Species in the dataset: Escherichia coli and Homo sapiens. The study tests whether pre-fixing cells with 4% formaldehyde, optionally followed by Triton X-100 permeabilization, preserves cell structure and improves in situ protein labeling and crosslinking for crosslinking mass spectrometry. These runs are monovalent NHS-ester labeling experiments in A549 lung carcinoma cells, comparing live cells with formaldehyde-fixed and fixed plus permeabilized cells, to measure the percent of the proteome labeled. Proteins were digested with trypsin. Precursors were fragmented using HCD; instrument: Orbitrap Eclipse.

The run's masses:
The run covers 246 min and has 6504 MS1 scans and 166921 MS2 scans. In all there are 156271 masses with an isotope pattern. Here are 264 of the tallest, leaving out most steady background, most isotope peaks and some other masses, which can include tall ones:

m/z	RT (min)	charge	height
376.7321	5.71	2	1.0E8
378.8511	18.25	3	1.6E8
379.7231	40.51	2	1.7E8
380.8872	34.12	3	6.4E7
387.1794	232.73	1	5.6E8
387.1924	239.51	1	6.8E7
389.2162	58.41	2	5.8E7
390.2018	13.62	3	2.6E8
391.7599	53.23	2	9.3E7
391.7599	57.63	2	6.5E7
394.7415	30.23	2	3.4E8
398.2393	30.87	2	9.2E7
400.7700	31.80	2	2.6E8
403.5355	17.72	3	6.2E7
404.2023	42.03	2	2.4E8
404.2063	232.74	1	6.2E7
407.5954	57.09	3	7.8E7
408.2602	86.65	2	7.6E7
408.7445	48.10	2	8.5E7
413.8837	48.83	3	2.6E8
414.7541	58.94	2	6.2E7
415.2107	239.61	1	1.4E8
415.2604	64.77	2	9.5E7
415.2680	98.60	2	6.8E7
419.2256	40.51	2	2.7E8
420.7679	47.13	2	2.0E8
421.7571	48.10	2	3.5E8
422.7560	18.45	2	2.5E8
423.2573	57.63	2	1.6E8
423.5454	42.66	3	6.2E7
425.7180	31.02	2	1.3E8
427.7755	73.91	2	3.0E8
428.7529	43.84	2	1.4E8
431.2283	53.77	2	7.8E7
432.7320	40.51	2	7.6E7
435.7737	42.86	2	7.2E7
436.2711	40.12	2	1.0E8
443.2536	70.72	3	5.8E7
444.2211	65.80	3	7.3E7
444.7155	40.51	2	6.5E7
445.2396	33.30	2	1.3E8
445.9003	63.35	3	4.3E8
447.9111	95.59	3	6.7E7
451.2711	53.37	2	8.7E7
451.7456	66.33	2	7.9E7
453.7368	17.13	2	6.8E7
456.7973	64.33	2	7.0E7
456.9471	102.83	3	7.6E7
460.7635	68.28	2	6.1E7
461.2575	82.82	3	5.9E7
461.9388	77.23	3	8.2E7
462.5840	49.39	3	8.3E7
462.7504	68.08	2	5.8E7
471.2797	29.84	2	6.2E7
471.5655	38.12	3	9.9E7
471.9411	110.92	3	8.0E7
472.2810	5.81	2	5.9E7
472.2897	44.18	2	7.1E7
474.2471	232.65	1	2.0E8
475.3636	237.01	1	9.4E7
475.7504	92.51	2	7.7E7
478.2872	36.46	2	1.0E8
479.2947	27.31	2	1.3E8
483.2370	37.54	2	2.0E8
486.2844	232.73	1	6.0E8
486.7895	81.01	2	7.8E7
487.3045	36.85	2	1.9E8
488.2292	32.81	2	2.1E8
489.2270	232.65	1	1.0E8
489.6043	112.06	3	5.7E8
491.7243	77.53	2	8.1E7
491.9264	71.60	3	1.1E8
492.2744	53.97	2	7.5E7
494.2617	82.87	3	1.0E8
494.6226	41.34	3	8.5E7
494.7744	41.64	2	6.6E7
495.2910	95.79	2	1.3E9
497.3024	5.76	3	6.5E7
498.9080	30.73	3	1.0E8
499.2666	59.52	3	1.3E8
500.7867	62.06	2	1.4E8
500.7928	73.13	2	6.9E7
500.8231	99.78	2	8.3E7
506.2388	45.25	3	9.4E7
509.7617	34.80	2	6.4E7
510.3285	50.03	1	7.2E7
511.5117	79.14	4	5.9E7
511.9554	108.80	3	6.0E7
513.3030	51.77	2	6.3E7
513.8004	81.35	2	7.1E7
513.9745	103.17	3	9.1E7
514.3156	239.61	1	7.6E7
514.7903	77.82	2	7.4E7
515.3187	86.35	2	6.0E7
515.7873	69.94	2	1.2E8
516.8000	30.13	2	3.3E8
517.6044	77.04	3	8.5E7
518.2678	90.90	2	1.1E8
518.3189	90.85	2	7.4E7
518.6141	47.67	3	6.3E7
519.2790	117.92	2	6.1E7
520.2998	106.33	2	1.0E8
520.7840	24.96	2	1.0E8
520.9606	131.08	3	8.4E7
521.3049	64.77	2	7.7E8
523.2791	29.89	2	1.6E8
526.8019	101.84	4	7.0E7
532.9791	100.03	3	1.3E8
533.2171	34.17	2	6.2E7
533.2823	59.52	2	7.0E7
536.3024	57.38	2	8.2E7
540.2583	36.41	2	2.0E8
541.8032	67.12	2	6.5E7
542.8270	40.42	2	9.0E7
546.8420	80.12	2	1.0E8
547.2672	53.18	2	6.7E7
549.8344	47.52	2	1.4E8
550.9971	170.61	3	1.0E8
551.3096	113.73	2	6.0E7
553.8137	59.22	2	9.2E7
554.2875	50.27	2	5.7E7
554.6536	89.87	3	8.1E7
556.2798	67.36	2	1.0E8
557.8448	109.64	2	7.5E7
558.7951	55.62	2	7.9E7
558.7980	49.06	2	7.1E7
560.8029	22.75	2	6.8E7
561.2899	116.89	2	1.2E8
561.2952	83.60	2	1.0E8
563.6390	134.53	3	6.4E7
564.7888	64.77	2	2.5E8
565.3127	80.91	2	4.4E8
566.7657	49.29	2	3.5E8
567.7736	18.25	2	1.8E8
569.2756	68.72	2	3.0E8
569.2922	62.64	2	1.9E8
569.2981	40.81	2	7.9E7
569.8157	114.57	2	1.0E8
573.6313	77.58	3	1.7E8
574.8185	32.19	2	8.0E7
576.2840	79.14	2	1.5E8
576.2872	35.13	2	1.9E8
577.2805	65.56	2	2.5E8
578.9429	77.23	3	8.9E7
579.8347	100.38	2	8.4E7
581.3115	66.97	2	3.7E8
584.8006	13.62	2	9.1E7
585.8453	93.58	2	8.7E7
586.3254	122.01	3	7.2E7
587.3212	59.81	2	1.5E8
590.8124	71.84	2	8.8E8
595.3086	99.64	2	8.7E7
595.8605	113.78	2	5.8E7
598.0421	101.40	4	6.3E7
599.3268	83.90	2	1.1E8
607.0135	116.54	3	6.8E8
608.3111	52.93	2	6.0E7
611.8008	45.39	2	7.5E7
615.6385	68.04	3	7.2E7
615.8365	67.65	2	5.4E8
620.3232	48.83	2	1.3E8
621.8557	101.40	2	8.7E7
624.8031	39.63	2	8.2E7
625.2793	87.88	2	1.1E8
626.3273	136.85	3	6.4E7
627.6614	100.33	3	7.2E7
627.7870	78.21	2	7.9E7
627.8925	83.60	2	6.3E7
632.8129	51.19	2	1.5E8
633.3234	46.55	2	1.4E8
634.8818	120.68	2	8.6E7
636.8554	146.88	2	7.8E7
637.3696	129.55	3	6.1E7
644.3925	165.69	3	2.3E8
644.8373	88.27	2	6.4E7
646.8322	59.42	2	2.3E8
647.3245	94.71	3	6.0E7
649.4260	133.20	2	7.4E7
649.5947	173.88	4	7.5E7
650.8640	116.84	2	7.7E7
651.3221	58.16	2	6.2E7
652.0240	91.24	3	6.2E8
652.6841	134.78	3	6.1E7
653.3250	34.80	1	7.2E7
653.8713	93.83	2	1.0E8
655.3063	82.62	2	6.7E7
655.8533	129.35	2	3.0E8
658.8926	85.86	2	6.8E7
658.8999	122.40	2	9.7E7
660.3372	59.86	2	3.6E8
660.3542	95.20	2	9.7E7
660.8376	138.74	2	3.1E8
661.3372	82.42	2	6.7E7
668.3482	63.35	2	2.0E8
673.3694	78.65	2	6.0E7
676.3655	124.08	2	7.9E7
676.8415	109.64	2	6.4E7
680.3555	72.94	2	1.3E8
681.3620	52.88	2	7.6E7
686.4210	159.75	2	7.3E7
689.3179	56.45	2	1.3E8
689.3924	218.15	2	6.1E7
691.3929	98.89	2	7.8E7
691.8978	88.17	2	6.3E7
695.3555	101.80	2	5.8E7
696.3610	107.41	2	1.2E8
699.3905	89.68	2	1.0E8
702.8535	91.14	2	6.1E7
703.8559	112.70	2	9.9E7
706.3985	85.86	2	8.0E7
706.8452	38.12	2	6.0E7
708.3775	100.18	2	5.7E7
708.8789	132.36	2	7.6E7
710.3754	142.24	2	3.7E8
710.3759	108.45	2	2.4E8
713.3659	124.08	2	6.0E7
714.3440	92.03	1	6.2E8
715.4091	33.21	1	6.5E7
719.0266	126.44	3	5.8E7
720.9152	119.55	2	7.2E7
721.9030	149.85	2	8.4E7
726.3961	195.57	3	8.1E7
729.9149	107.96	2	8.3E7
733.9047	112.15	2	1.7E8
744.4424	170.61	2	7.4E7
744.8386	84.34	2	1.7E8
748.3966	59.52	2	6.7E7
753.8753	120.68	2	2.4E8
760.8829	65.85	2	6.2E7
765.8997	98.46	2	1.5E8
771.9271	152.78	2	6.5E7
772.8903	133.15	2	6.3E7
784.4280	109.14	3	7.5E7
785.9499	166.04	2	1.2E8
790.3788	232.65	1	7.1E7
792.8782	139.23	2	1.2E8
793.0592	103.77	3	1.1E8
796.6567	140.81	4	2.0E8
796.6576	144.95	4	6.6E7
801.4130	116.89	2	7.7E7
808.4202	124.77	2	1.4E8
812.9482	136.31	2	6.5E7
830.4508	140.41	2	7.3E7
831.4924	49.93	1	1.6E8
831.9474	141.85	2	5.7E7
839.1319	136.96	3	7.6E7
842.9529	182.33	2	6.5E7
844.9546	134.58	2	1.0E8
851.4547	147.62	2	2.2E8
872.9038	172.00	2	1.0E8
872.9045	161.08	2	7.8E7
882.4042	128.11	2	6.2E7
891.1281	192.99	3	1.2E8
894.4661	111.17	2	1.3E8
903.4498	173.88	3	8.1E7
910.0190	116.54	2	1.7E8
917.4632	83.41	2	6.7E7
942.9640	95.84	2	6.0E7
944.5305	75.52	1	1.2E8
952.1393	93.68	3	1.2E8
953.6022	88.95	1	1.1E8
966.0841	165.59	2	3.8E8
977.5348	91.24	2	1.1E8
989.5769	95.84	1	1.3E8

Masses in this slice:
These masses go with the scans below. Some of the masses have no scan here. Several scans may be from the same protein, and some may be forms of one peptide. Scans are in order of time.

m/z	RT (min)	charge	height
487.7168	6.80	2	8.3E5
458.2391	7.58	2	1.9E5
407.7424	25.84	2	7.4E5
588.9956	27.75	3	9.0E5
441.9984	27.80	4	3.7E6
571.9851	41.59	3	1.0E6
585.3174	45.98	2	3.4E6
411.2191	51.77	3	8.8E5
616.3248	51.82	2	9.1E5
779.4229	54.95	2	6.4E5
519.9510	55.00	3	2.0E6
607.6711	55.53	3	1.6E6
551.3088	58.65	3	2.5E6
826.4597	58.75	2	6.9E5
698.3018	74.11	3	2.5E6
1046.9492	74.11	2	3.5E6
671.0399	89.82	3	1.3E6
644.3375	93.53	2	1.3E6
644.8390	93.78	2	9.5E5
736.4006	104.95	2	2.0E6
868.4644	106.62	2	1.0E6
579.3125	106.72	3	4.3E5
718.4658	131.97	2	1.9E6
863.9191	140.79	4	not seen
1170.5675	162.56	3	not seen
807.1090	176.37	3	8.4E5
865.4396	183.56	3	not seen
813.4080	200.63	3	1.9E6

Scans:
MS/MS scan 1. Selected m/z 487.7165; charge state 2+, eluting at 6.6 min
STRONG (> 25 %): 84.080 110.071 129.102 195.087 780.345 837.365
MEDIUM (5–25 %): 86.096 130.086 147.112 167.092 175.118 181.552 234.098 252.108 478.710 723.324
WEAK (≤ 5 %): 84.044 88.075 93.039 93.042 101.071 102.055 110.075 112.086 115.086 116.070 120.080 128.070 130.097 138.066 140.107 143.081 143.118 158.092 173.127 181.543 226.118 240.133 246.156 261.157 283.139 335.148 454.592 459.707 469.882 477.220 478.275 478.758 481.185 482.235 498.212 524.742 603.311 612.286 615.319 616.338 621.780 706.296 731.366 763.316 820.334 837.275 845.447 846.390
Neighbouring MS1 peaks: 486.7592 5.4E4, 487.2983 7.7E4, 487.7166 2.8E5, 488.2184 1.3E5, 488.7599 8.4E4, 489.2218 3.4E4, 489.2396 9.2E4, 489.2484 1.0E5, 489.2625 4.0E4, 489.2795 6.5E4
Identified fragments: 175.118: y1, 335.148: y2, 498.212: y3, 723.324: y5, 780.345: y6, 837.365: y7, 195.087: b2, 252.108: b3, 477.220: b5, 158.092: y1-NH3, 481.185: y3-NH3, 706.296: y5-NH3, 763.316: y6-NH3, 820.334: y7-NH3, 234.098: b3-H2O, 167.092: a2, 478.710: parent-H2O++, 226.118: internal PQ, 283.139: internal GPQ, 84.044: immonium Q-NH3, 101.071: immonium Q, 110.071: immonium H, 112.086: immonium R-NH3
Peptide candidates:
1) HGGPQYC(cam)R (0.99)

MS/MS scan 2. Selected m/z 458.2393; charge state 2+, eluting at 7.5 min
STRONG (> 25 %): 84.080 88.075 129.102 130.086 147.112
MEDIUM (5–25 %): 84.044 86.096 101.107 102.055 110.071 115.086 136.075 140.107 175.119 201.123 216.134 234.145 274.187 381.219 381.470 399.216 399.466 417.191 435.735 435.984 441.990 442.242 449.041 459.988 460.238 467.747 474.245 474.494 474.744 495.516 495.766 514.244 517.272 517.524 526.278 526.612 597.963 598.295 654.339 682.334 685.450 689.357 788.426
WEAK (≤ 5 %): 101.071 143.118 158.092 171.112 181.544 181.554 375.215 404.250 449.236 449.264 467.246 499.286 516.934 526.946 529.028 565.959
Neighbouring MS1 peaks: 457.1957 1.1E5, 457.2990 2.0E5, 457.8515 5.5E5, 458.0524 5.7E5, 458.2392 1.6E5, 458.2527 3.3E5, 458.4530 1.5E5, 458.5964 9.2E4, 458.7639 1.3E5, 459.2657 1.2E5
Identified fragments: 147.112: y1, 234.145: y2, 499.286: y5, 417.191: b3, 514.244: b4, 682.334: b6, 129.102: y1-H2O, 130.086: y1-NH3, 216.134: y2-H2O, 654.339: a6, 449.236: parent-H2O++, 84.044: immonium E-H2O, 84.080: immonium K-NH3, 101.107: immonium K, 102.055: immonium E
Peptide candidates:
1) RMEPPASK (0.98)

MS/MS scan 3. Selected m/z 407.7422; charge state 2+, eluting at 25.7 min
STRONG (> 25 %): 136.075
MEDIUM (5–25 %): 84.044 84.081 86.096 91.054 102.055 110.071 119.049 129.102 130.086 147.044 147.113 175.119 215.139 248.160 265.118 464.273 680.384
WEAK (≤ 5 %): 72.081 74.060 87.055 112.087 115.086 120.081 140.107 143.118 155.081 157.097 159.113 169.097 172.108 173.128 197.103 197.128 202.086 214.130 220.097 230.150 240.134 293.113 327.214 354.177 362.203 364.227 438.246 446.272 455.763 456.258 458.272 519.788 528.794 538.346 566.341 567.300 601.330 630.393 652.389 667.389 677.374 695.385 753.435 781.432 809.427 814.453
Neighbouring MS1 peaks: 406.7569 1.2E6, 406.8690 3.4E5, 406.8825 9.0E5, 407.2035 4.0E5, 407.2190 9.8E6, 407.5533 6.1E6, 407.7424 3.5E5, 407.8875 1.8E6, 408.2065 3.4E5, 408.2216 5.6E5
Identified fragments: 175.119: y1, 446.272: y4, 630.393: y5, 364.227: y6++, 157.097: a2, 86.096: immonium L/I, 112.087: immonium R-NH3
Peptide candidates:
1) SPK(prop)ASLR (0.40)
2) anything else (0.60)

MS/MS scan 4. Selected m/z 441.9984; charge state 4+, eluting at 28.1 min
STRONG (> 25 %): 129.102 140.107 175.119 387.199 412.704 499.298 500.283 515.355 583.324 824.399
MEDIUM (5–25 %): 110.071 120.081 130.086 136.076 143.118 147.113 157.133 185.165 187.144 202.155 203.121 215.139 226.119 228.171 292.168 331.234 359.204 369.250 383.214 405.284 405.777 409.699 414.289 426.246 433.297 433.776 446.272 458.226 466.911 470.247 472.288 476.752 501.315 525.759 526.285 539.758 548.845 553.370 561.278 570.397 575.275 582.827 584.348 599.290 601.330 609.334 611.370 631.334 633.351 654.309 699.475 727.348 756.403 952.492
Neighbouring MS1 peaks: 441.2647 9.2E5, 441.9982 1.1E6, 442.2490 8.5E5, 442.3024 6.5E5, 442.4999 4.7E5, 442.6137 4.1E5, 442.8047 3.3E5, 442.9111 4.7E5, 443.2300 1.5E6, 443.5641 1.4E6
Identified fragments: 175.119: y1, 383.214: y3, 470.247: y4, 599.290: y5, 727.348: y6, 824.399: y7, 412.704: y7++, 952.492: y8, 476.752: y8++, 526.285: y9++, 582.827: y10++, 633.351: y11++, 387.199: b3, 500.283: b4, 601.330: b5, 583.324: b5-H2O, 359.204: a3, 472.288: a4, 187.144: internal IT-CO, 215.139: internal IT, 226.119: internal PQ, 228.171: internal VK, 110.071: immonium H
Peptide candidates:
1) RTEITIVKPQESAHR (0.99)

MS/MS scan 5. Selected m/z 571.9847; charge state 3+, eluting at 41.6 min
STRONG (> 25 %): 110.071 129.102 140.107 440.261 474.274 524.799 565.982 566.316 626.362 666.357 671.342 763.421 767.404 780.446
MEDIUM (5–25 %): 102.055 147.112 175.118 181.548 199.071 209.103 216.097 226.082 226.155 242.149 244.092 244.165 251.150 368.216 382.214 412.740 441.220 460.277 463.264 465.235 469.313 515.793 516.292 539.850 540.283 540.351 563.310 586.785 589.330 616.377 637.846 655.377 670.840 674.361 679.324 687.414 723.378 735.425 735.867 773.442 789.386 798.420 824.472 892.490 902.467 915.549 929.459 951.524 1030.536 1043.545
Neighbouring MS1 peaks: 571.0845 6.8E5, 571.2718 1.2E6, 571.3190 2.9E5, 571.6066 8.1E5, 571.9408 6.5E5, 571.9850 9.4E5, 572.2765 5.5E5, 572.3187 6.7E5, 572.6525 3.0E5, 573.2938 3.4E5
Identified fragments: 175.118: y1, 440.261: y4, 666.357: y6, 767.404: y7, 951.524: y8, 626.362: b6, 763.421: b7, 382.214: b7++, 474.274: b8++, 524.799: b9++, 637.846: b11++, 515.793: b9-H2O++, 735.425: a7, 565.982: parent-H2O+++, 102.055: immonium E, 110.071: immonium H, 566.316: parent-H2O+++ isotope
Peptide candidates:
1) RAEVLGHK(prop)TPEPAPR (0.40)
2) anything else (0.60)

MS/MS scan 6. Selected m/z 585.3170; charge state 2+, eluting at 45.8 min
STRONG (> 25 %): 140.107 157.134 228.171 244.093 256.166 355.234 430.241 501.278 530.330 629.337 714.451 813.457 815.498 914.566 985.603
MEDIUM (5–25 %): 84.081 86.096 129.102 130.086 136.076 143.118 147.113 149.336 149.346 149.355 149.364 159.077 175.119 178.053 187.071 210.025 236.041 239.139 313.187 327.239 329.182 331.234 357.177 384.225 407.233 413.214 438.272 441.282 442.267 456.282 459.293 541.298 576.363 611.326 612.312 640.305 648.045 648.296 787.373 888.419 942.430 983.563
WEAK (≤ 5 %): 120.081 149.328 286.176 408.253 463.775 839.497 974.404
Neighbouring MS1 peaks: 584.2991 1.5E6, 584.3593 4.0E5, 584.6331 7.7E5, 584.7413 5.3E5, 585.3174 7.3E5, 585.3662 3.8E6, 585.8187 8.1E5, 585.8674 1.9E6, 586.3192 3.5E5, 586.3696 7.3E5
Identified fragments: 175.119: y1, 430.241: y4, 501.278: y5, 629.337: y6, 813.457: y7, 407.233: y7++, 463.775: y8++, 983.563: y9, 187.071: b2, 244.093: b3, 357.177: b4, 541.298: b5, 413.214: y4-NH3, 611.326: y6-H2O, 612.312: y6-NH3, 159.077: a2, 329.182: a4, 355.234: internal GLK(prop), 384.225: internal K(prop)QA, 86.096: immonium L/I
Peptide candidates:
1) DAGLK(prop)QAPASR (0.90)

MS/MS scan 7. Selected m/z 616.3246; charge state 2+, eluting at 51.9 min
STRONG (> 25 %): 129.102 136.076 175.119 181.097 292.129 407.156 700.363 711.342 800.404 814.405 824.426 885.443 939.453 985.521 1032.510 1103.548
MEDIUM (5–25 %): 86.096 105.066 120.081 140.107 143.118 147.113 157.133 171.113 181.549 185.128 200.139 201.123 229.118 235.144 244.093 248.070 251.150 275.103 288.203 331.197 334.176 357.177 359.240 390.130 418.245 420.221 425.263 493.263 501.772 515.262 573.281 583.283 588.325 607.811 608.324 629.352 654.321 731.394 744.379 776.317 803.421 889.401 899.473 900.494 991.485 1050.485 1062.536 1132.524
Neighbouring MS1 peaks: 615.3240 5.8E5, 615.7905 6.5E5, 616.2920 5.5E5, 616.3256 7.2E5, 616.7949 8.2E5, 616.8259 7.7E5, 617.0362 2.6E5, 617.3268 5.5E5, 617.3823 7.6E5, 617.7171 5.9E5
Identified fragments: 175.119: y1, 288.203: y2, 359.240: y3, 700.363: y6, 814.405: y7, 885.443: y8, 1032.510: y9, 1103.548: y10, 200.139: b2, 418.245: b4, 515.262: b5-NH3, 607.811: parent-NH3++, 86.096: immonium L/I, 120.081: immonium F
Peptide candidates:
1) KAFANPEDALR (0.99)
Apparently also in the isolation window: VAYVSFGPHAGK (2+, m/z 616.82): 147.113: y1, 171.113: b2, 334.176: b3, 800.404: y8, 899.473: y9, 1062.536: y10

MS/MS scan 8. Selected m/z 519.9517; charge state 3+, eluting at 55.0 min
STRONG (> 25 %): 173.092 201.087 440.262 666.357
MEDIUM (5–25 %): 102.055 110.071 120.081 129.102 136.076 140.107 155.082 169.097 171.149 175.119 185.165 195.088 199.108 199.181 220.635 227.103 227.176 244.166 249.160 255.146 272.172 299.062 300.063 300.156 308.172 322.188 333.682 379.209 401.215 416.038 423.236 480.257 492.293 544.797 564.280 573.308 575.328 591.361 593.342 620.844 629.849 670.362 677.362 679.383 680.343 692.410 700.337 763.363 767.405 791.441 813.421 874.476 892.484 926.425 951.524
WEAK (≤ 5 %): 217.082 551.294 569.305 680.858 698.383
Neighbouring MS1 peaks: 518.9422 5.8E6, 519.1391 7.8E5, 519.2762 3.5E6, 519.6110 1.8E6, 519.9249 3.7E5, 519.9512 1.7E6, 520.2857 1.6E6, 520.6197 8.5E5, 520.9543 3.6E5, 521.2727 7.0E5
Identified fragments: 175.119: y1, 272.172: y2, 440.262: y4, 220.635: y4++, 569.305: y5, 666.357: y6, 333.682: y6++, 767.405: y7, 951.524: y8, 544.797: y9++, 573.308: y10++, 629.849: y11++, 679.383: y12++, 201.087: b2, 300.156: b3, 791.441: b7, 892.484: b8, 255.146: y2-NH3, 423.236: y4-NH3, 551.294: y5-H2O, 620.844: y11-H2O++, 874.476: b8-H2O, 173.092: a2, 169.097: internal PA, 195.088: internal GH, 199.108: internal TP, 227.103: internal PE, 308.172: internal LGH, 322.188: internal HK(prop), 379.209: internal GHK(prop), 480.257: internal GHK(prop)T, 492.293: internal LGHK(prop), 102.055: immonium E, 110.071: immonium H
Peptide candidates:
1) AEVLGHK(prop)TPEPAPR (0.90)

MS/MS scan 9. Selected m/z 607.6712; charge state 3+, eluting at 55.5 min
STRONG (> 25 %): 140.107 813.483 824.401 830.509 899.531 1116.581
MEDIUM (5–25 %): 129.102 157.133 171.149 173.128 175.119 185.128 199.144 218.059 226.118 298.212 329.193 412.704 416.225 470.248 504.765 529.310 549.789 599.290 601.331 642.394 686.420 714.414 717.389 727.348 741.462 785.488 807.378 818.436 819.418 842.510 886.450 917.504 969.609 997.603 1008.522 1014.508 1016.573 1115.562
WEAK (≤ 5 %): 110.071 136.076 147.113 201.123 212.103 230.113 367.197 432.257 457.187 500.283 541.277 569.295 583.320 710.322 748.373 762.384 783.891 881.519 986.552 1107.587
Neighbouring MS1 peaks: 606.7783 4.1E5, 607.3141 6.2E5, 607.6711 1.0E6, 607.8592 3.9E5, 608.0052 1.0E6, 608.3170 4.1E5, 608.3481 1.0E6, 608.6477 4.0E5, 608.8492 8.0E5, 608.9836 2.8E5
Relative to scan 4, the neutral mass is about 56.03 Da heavier. Recurring here: that scan's b4, b5, y1, y4, y5, y6, y7 and y7++. Moved by the same mass, divided by the ion's charge: that scan's y8 to 1008.522, y8++ to 504.765.
Identified fragments: 175.119: y1, 470.248: y4, 599.290: y5, 727.348: y6, 824.401: y7, 412.704: y7++, 1008.522: y8, 504.765: y8++, 1107.587: y9, 500.283: b4, 601.331: b5, 714.414: b6, 813.483: b7, 997.603: b8, 710.322: y6-NH3, 807.378: y7-NH3, 583.320: b5-H2O, 686.420: a6, 785.488: a7, 969.609: a8, 110.071: immonium H
Peptide candidates:
1) RTEITIVK(prop)PQESAHR (0.90)

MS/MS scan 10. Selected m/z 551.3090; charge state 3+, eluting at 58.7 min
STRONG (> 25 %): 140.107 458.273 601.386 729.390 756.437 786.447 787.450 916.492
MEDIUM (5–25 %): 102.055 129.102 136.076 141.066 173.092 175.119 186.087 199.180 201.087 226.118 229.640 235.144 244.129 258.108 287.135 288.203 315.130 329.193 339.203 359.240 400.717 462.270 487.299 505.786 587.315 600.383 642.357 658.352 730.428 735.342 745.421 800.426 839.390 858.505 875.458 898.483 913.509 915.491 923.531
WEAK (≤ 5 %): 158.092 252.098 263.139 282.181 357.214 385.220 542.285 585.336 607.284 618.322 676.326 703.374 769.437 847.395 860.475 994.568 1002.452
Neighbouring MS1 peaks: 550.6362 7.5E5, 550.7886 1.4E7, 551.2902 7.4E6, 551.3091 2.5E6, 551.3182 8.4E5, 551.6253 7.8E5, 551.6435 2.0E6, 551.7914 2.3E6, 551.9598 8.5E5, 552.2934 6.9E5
Identified fragments: 175.119: y1, 458.273: y4, 229.640: y4++, 587.315: y5, 658.352: y6, 729.390: y7, 913.509: y8, 505.786: y9++, 385.220: b3, 585.336: b5, 642.357: b6, 923.531: b8, 462.270: b8++, 994.568: b9, 158.092: y1-NH3, 339.203: internal GPK(prop), 102.055: immonium E
Peptide candidates:
1) RVELSGPK(prop)AAEPVSR (0.90)

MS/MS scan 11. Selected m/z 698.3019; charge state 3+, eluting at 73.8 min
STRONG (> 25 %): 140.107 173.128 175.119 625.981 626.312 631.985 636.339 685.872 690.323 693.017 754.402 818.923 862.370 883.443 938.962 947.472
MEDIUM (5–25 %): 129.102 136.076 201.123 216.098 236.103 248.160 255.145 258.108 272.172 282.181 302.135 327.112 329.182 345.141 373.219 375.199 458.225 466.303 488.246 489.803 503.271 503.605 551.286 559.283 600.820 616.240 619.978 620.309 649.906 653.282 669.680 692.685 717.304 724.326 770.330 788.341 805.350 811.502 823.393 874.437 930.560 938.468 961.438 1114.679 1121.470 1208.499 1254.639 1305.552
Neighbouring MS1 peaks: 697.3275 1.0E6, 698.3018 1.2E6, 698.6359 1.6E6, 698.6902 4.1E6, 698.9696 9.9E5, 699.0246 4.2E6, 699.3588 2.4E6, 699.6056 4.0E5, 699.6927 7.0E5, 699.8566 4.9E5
Identified fragments: 175.119: y1, 272.172: y2, 373.219: y3, 488.246: y4, 559.283: y5, 690.323: y6, 805.350: y7, 862.370: y8, 961.438: y9, 1121.470: y10, 1208.499: y11, 1305.552: y12, 653.282: y12++, 216.098: b2, 345.141: b3, 717.304: b7, 788.341: b8, 255.145: y2-NH3, 770.330: b8-H2O, 302.135: internal EAT, 616.240: internal PSC(cam)VGD
Peptide candidates:
1) SQEATEAAPSC(cam)VGDMADTPR (0.99)
Apparently also in the isolation window: SLQEEHVAVAQLREEAER (3+, m/z 698.69): 201.123: b2, 329.182: b3, 375.199: y3, 458.225: b4, 724.326: b6, 823.393: b7

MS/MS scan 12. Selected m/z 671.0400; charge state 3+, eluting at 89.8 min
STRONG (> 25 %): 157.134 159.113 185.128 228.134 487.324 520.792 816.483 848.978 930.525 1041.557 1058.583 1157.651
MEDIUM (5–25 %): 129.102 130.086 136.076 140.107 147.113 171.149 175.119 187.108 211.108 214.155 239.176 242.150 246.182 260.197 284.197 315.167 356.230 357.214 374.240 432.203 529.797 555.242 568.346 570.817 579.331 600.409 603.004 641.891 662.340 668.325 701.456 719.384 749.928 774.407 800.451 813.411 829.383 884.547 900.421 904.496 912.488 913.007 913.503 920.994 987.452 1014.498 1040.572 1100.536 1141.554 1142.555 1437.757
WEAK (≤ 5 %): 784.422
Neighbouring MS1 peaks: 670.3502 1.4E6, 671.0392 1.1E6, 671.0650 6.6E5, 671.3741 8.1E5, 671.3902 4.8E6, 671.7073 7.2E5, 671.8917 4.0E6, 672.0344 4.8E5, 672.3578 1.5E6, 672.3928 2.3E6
Identified fragments: 147.113: y1, 260.197: y2, 884.547: y7, 641.891: y10++, 749.928: y12++, 800.451: y13++, 848.978: y14++, 913.007: y15++, 187.108: b2, 315.167: b3, 129.102: y1-H2O, 130.086: y1-NH3, 904.496: y15-NH3++, 159.113: a2, 913.503: y15++ isotope
Peptide candidates:
1) SVQPTSEERIPK(prop)TIEIK (0.80)
2) anything else (0.20)

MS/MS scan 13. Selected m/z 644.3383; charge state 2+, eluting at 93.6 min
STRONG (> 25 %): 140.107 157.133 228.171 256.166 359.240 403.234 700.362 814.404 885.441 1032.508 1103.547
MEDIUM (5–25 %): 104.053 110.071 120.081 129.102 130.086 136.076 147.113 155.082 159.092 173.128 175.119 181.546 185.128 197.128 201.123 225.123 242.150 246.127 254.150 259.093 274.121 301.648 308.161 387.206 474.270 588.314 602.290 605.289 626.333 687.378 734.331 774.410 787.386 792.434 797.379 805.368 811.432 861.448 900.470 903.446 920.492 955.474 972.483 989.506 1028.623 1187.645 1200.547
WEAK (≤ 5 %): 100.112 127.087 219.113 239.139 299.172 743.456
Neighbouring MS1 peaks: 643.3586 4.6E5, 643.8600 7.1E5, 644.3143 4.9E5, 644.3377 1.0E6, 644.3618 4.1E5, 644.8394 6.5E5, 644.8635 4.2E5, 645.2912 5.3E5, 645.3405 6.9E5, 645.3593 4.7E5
Relative to scan 7, this peptide measures about 56.03 Da heavier. Shared peaks include scan 7's y1, y3, y6, y8, y9 and y10. Moved by the same mass: scan 7's b2 to 256.166, b4 to 474.270.
Identified fragments: 175.119: y1, 359.240: y3, 700.362: y6, 885.441: y8, 1032.508: y9, 1103.547: y10, 256.166: b2, 403.234: b3, 474.270: b4, 588.314: b5, 814.404: b7, 239.139: b2-NH3, 797.379: b7-NH3, 157.133: a1, 228.171: a2, 185.128: internal AL, 219.113: internal AF, 120.081: immonium F
Peptide candidates:
1) K(prop)AFANPEDALR (0.85)
2) (prop)-KAFANPEDALR (0.05)

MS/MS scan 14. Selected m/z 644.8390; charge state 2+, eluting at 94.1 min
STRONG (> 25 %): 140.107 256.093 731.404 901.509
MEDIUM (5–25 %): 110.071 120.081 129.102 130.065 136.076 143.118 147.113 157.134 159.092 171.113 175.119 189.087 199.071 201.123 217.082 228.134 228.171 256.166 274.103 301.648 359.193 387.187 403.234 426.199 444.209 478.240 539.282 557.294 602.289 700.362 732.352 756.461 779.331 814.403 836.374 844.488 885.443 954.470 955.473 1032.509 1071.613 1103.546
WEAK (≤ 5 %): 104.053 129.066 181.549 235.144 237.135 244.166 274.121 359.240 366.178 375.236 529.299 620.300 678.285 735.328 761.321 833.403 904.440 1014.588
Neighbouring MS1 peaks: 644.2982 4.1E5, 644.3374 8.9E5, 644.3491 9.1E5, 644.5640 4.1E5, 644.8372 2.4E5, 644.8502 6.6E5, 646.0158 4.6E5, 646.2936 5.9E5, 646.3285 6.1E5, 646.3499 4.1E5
Identified fragments: 175.119: y1, 359.240: y3, 700.362: y6, 885.443: y8, 1032.509: y9, 1103.546: y10, 256.166: b2, 403.234: b3, 814.403: b7, 157.134: a1, 228.171: a2, 375.236: a3, 120.081: immonium F
Peptide candidates:
1) K(prop)AFANPEDALR isolated at M+1 (0.75)
2) anything else (0.25)

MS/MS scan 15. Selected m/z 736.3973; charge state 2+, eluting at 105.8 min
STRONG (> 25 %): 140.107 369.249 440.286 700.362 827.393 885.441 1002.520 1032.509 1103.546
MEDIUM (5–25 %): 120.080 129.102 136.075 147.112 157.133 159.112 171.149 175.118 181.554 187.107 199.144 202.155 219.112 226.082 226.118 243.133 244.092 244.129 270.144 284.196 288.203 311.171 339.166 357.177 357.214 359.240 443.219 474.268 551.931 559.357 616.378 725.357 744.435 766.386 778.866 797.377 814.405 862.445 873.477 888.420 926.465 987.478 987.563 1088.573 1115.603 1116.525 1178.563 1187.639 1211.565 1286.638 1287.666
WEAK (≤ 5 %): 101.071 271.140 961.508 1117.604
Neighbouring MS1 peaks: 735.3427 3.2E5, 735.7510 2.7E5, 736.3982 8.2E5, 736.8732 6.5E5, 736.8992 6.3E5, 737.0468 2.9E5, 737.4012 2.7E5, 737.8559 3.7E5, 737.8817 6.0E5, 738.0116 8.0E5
Relative to scan 13, this peptide measures about 184.12 Da heavier. Recurring here: scan 13's y1, y3, y6, y8, y9 and y10. Shifted by that mass: scan 13's b2 to 440.286 (b3 here).
Identified fragments: 175.118: y1, 288.203: y2, 359.240: y3, 474.268: y4, 700.362: y6, 814.405: y7, 885.441: y8, 1032.509: y9, 1103.546: y10, 1287.666: y11, 369.249: b2, 440.286: b3, 797.377: y7-NH3, 157.133: a1, 120.080: immonium F
Peptide candidates:
1) K(prop)K(prop)AFANPEDALR (0.85)
2) (prop)-KK(prop)AFANPEDALR (0.05)

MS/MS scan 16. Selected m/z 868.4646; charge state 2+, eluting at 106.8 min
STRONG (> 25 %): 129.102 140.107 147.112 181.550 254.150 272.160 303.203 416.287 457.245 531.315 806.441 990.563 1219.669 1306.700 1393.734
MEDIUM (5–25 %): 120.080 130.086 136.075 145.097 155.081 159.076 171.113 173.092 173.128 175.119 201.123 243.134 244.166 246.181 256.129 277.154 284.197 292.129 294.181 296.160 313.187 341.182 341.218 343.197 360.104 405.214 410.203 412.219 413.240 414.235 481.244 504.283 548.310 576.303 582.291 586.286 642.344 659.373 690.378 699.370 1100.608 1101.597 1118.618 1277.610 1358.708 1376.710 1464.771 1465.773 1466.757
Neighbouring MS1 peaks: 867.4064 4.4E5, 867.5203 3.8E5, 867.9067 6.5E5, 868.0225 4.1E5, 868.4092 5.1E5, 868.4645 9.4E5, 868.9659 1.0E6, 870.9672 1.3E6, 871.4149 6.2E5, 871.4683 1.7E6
Identified fragments: 147.112: y1, 246.181: y2, 303.203: y3, 416.287: y4, 531.315: y5, 659.373: y6, 806.441: y7, 990.563: y8, 1118.618: y9, 1219.669: y10, 1306.700: y11, 1393.734: y12, 1464.771: y13, 173.092: b2, 272.160: b3, 343.197: b4, 129.102: y1-H2O, 130.086: y1-NH3, 642.344: y6-NH3, 1100.608: y9-H2O, 1101.597: y9-NH3, 1376.710: y12-NH3, 155.081: b2-H2O, 254.150: b3-H2O, 412.219: b5-H2O, 145.097: a2, 244.166: a3, 159.076: internal AS, 171.113: internal VA, 173.128: internal TV-CO, 201.123: internal TV, 313.187: internal QK(prop), 414.235: internal TQK(prop), 120.080: immonium F, 1465.773: y13 isotope
Peptide candidates:
1) ATVASSTQK(prop)FQDLGVK (0.90)

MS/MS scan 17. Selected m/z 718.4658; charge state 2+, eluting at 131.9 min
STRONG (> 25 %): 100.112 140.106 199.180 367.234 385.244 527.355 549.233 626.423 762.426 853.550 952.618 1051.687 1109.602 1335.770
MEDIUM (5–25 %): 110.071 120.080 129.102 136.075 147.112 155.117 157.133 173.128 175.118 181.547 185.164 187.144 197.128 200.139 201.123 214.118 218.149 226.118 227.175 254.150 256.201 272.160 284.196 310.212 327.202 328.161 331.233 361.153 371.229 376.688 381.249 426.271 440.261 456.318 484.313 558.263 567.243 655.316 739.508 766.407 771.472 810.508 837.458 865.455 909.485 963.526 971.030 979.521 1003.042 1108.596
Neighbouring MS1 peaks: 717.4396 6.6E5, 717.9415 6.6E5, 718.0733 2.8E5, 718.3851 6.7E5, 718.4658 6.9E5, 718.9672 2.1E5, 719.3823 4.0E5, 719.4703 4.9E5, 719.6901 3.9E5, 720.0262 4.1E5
Identified fragments: 147.112: y1, 218.149: y2, 331.233: y3, 527.355: y5, 626.423: y6, 739.508: y7, 853.550: y8, 952.618: y9, 1051.687: y10, 201.123: b2, 385.244: b3, 484.313: b4, 810.508: b7, 129.102: y1-H2O, 200.139: y2-H2O, 367.234: b3-H2O, 173.128: a2, 456.318: a4, 284.196: internal VIA, 310.212: internal IVP, 327.202: internal VNI, 371.229: internal SK(prop)V, 381.249: internal PVIA, 426.271: internal VVNI
Peptide candidates:
1) LSK(prop)VVNIVPVIAK (0.90)

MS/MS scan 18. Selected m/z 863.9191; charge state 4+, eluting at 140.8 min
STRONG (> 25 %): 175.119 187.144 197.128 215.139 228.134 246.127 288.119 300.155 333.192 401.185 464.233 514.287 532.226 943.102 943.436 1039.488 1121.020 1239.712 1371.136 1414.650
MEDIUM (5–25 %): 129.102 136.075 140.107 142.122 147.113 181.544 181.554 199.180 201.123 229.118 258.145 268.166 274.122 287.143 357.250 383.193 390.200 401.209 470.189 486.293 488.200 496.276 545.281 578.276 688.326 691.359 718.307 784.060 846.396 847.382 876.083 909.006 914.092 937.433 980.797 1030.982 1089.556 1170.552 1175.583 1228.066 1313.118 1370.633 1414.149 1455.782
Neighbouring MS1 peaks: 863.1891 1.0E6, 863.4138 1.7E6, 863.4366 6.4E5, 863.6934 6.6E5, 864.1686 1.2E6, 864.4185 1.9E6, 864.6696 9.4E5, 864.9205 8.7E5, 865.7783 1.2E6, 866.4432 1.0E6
Identified fragments: 147.113: y1, 390.200: y3, 1089.556: y9, 545.281: y9++, 1039.488: y17++, 1121.020: y18++, 1170.552: y19++, 1228.066: y20++, 1313.118: y22++, 215.139: b2, 514.287: b5, 129.102: y1-H2O, 258.145: y2-H2O, 1030.982: y17-NH3++, 197.128: b2-H2O, 268.166: b3-H2O, 383.193: b4-H2O, 496.276: b5-H2O, 187.144: a2, 486.293: a5, 288.119: internal TAD, 300.155: internal ADL, 136.075: immonium Y
Peptide candidates:
1) ITADLLSNGIDVYPQKEFDEDSEDRLVNEK (0.90)

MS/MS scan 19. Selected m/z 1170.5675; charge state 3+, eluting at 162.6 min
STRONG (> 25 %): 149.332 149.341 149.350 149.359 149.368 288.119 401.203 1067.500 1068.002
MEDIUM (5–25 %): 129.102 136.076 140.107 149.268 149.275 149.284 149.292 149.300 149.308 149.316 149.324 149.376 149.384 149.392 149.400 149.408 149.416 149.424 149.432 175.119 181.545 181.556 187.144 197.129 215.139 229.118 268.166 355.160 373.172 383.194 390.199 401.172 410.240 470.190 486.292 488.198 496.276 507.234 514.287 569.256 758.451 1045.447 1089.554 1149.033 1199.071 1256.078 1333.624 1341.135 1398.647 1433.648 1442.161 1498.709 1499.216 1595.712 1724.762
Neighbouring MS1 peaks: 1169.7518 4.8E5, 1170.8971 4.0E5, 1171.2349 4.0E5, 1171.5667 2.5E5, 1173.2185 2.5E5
Identified fragments: 390.199: y3, 758.451: y6, 1089.554: y9, 1333.624: y11, 1595.712: y13, 1724.762: y14, 1068.002: y17++, 1199.071: y19++, 1398.647: y23++, 1442.161: y24++, 1498.709: y25++, 215.139: b2, 401.203: b4, 514.287: b5, 129.102: y1-H2O, 373.172: y3-NH3, 1433.648: y24-NH3++, 197.129: b2-H2O, 268.166: b3-H2O, 383.194: b4-H2O, 496.276: b5-H2O, 187.144: a2, 486.292: a5, 288.119: internal TAD, 136.076: immonium Y, 1499.216: y25++ isotope
Peptide candidates:
1) ITADLLSNGIDVYPQK(cam)EFDEDSEDRLVNEK (0.40)
2) anything else (0.60)

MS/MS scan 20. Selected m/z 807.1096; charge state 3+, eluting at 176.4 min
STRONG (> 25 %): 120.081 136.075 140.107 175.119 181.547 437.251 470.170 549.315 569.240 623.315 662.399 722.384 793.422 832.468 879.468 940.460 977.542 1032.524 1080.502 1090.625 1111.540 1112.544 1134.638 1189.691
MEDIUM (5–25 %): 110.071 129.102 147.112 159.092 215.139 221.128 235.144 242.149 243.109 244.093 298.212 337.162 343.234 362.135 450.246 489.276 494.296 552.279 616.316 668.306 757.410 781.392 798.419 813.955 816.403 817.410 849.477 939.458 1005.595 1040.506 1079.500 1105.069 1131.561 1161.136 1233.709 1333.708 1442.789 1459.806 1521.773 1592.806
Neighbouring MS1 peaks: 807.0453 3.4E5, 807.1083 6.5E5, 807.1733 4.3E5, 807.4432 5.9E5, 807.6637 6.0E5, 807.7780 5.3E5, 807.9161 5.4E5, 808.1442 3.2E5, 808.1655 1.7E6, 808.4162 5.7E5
Identified fragments: 175.119: y1, 437.251: y3, 552.279: y4, 623.315: y5, 722.384: y6, 793.422: y7, 977.542: y8, 489.276: y8++, 1090.625: y9, 1189.691: y10, 879.468: y15++, 337.162: b3, 450.246: b4, 549.315: b5, 662.399: b6, 1131.561: b10, 1442.789: b13, 813.955: b14++, 849.477: b15++, 242.149: internal QL, 298.212: internal IK(prop), 470.170: internal PPC(cam)D, 569.240: internal PPC(cam)DV, 668.306: internal PPC(cam)DVV, 110.071: immonium H, 136.075: immonium Y
Peptide candidates:
1) AHQLVLPPC(cam)DVVIK(prop)AVADYVR (0.90)

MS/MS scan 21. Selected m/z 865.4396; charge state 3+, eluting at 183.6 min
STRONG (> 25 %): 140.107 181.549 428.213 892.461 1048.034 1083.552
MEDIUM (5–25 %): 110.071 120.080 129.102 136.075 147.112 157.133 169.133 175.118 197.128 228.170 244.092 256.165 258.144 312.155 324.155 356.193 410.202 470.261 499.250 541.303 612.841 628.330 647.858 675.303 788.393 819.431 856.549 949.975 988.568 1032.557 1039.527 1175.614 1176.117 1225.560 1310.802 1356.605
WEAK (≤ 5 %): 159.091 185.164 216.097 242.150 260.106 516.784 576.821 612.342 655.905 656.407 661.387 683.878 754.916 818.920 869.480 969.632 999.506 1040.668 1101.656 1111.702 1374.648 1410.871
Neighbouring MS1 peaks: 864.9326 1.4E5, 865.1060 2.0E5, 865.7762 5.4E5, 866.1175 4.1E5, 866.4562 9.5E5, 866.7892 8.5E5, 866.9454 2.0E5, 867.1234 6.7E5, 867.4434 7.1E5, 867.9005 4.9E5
Identified fragments: 175.118: y1, 1032.557: y8, 516.784: y8++, 818.920: y14++, 892.461: y15++, 949.975: y16++, 999.506: y17++, 1048.034: y18++, 1083.552: y19++, 1175.614: y20++, 244.092: b2, 428.213: b3, 499.250: b4, 1039.527: y18-NH3++, 410.202: b3-H2O, 216.097: a2, 169.133: internal PV-CO, 197.128: internal PV, 228.170: internal K(prop)A-CO, 256.165: internal K(prop)A, 260.106: internal QM, 312.155: internal PVD, 120.080: immonium F, 136.075: immonium Y, 1176.117: y20++ isotope
Peptide candidates:
1) NEK(prop)APVDFGYVGIDSILEQMRR isolated at M+1 (0.40)
2) anything else (0.60)

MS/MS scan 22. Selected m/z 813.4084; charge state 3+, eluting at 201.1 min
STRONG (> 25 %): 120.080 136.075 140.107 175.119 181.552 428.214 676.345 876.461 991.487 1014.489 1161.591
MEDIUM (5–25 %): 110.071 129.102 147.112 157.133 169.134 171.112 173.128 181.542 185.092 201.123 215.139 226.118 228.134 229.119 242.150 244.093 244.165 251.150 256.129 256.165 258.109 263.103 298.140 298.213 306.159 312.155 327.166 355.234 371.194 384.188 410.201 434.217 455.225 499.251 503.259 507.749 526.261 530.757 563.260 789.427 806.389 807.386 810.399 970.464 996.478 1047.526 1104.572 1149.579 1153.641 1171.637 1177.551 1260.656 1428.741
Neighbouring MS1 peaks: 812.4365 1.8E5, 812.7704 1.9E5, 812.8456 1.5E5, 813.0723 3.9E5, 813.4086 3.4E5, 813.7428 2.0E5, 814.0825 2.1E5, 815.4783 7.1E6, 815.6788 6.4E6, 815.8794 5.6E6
Identified fragments: 175.119: y1, 306.159: y2, 434.217: y3, 563.260: y4, 676.345: y5, 789.427: y6, 876.461: y7, 991.487: y8, 1104.572: y9, 1161.591: y10, 1260.656: y11, 244.093: b2, 428.214: b3, 499.251: b4, 810.399: b7, 1014.489: b9, 507.749: b9++, 1177.551: b10, 410.201: b3-H2O, 996.478: b9-H2O, 171.112: internal GI, 173.128: internal SI-CO, 201.123: internal SI, 229.119: internal ID, 256.165: internal K(prop)A, 258.109: internal EQ, 263.103: internal DF, 312.155: internal PVD, 371.194: internal LEQ, 120.080: immonium F, 136.075: immonium Y
Peptide candidates:
1) NEK(prop)APVDFGYVGIDSILEQMR isolated at M+1 (0.90)

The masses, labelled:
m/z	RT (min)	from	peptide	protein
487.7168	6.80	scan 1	HGGPQYC(cam)R	PTGES
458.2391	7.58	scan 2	RMEPPASK	SEPTIN9
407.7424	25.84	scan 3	SPK(prop)ASLR (only a guess)	SEPTIN9, if the peptide is right
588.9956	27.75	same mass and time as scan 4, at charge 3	RTEITIVKPQESAHR	SEPTIN9
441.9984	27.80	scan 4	RTEITIVKPQESAHR	SEPTIN9
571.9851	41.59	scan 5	RAEVLGHK(prop)TPEPAPR (only a guess)	SEPTIN9, if the peptide is right
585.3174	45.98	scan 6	DAGLK(prop)QAPASR	SEPTIN9
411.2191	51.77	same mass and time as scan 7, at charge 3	KAFANPEDALR	PTGES
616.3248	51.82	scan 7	KAFANPEDALR	PTGES
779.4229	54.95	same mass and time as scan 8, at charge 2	AEVLGHK(prop)TPEPAPR	SEPTIN9
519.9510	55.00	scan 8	AEVLGHK(prop)TPEPAPR	SEPTIN9
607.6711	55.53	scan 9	RTEITIVK(prop)PQESAHR	SEPTIN9
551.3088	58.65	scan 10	RVELSGPK(prop)AAEPVSR	SEPTIN9
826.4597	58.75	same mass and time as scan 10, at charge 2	RVELSGPK(prop)AAEPVSR	SEPTIN9
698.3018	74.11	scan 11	SQEATEAAPSC(cam)VGDMADTPR	SEPTIN9
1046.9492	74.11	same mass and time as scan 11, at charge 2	SQEATEAAPSC(cam)VGDMADTPR	SEPTIN9
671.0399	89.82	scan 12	SVQPTSEERIPK(prop)TIEIK (uncertain)	SEPTIN9, if the peptide is right
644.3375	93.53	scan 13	K(prop)AFANPEDALR (site uncertain)	PTGES
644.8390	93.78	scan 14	K(prop)AFANPEDALR isolated at M+1 (uncertain)	PTGES, if the peptide is right
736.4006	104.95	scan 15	K(prop)K(prop)AFANPEDALR (site uncertain)	PTGES
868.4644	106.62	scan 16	ATVASSTQK(prop)FQDLGVK	SEPTIN9
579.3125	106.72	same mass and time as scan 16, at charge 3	ATVASSTQK(prop)FQDLGVK	SEPTIN9
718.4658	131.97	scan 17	LSK(prop)VVNIVPVIAK	SEPTIN9
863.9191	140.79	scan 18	ITADLLSNGIDVYPQKEFDEDSEDRLVNEK	SEPTIN9
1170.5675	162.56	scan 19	ITADLLSNGIDVYPQK(cam)EFDEDSEDRLVNEK (only a guess)	SEPTIN9, if the peptide is right
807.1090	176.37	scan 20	AHQLVLPPC(cam)DVVIK(prop)AVADYVR	FAM120A
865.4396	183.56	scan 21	NEK(prop)APVDFGYVGIDSILEQMRR isolated at M+1 (only a guess)	SEPTIN9, if the peptide is right
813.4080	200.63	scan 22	NEK(prop)APVDFGYVGIDSILEQMR isolated at M+1	SEPTIN9

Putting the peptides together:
- Scans 1, 7, 13 and 15: 3 peptides of Prostaglandin E synthase (PTGES, O14684). These scans cover residues 41-60 of its 152 residues. Scan 14 may belong here too.
- Scans 2, 4, 6, 8, 9, 10, 11, 16, 17, 18 and 22: 10 peptides of Septin-9 (SEPTIN9, Q9UHD8). These scans cover residues 54-69, 92-106, 135-171, 238-289, 433-445 and 461-490 of its 586 residues. Scans 3, 5, 12, 19 and 21 may belong here too.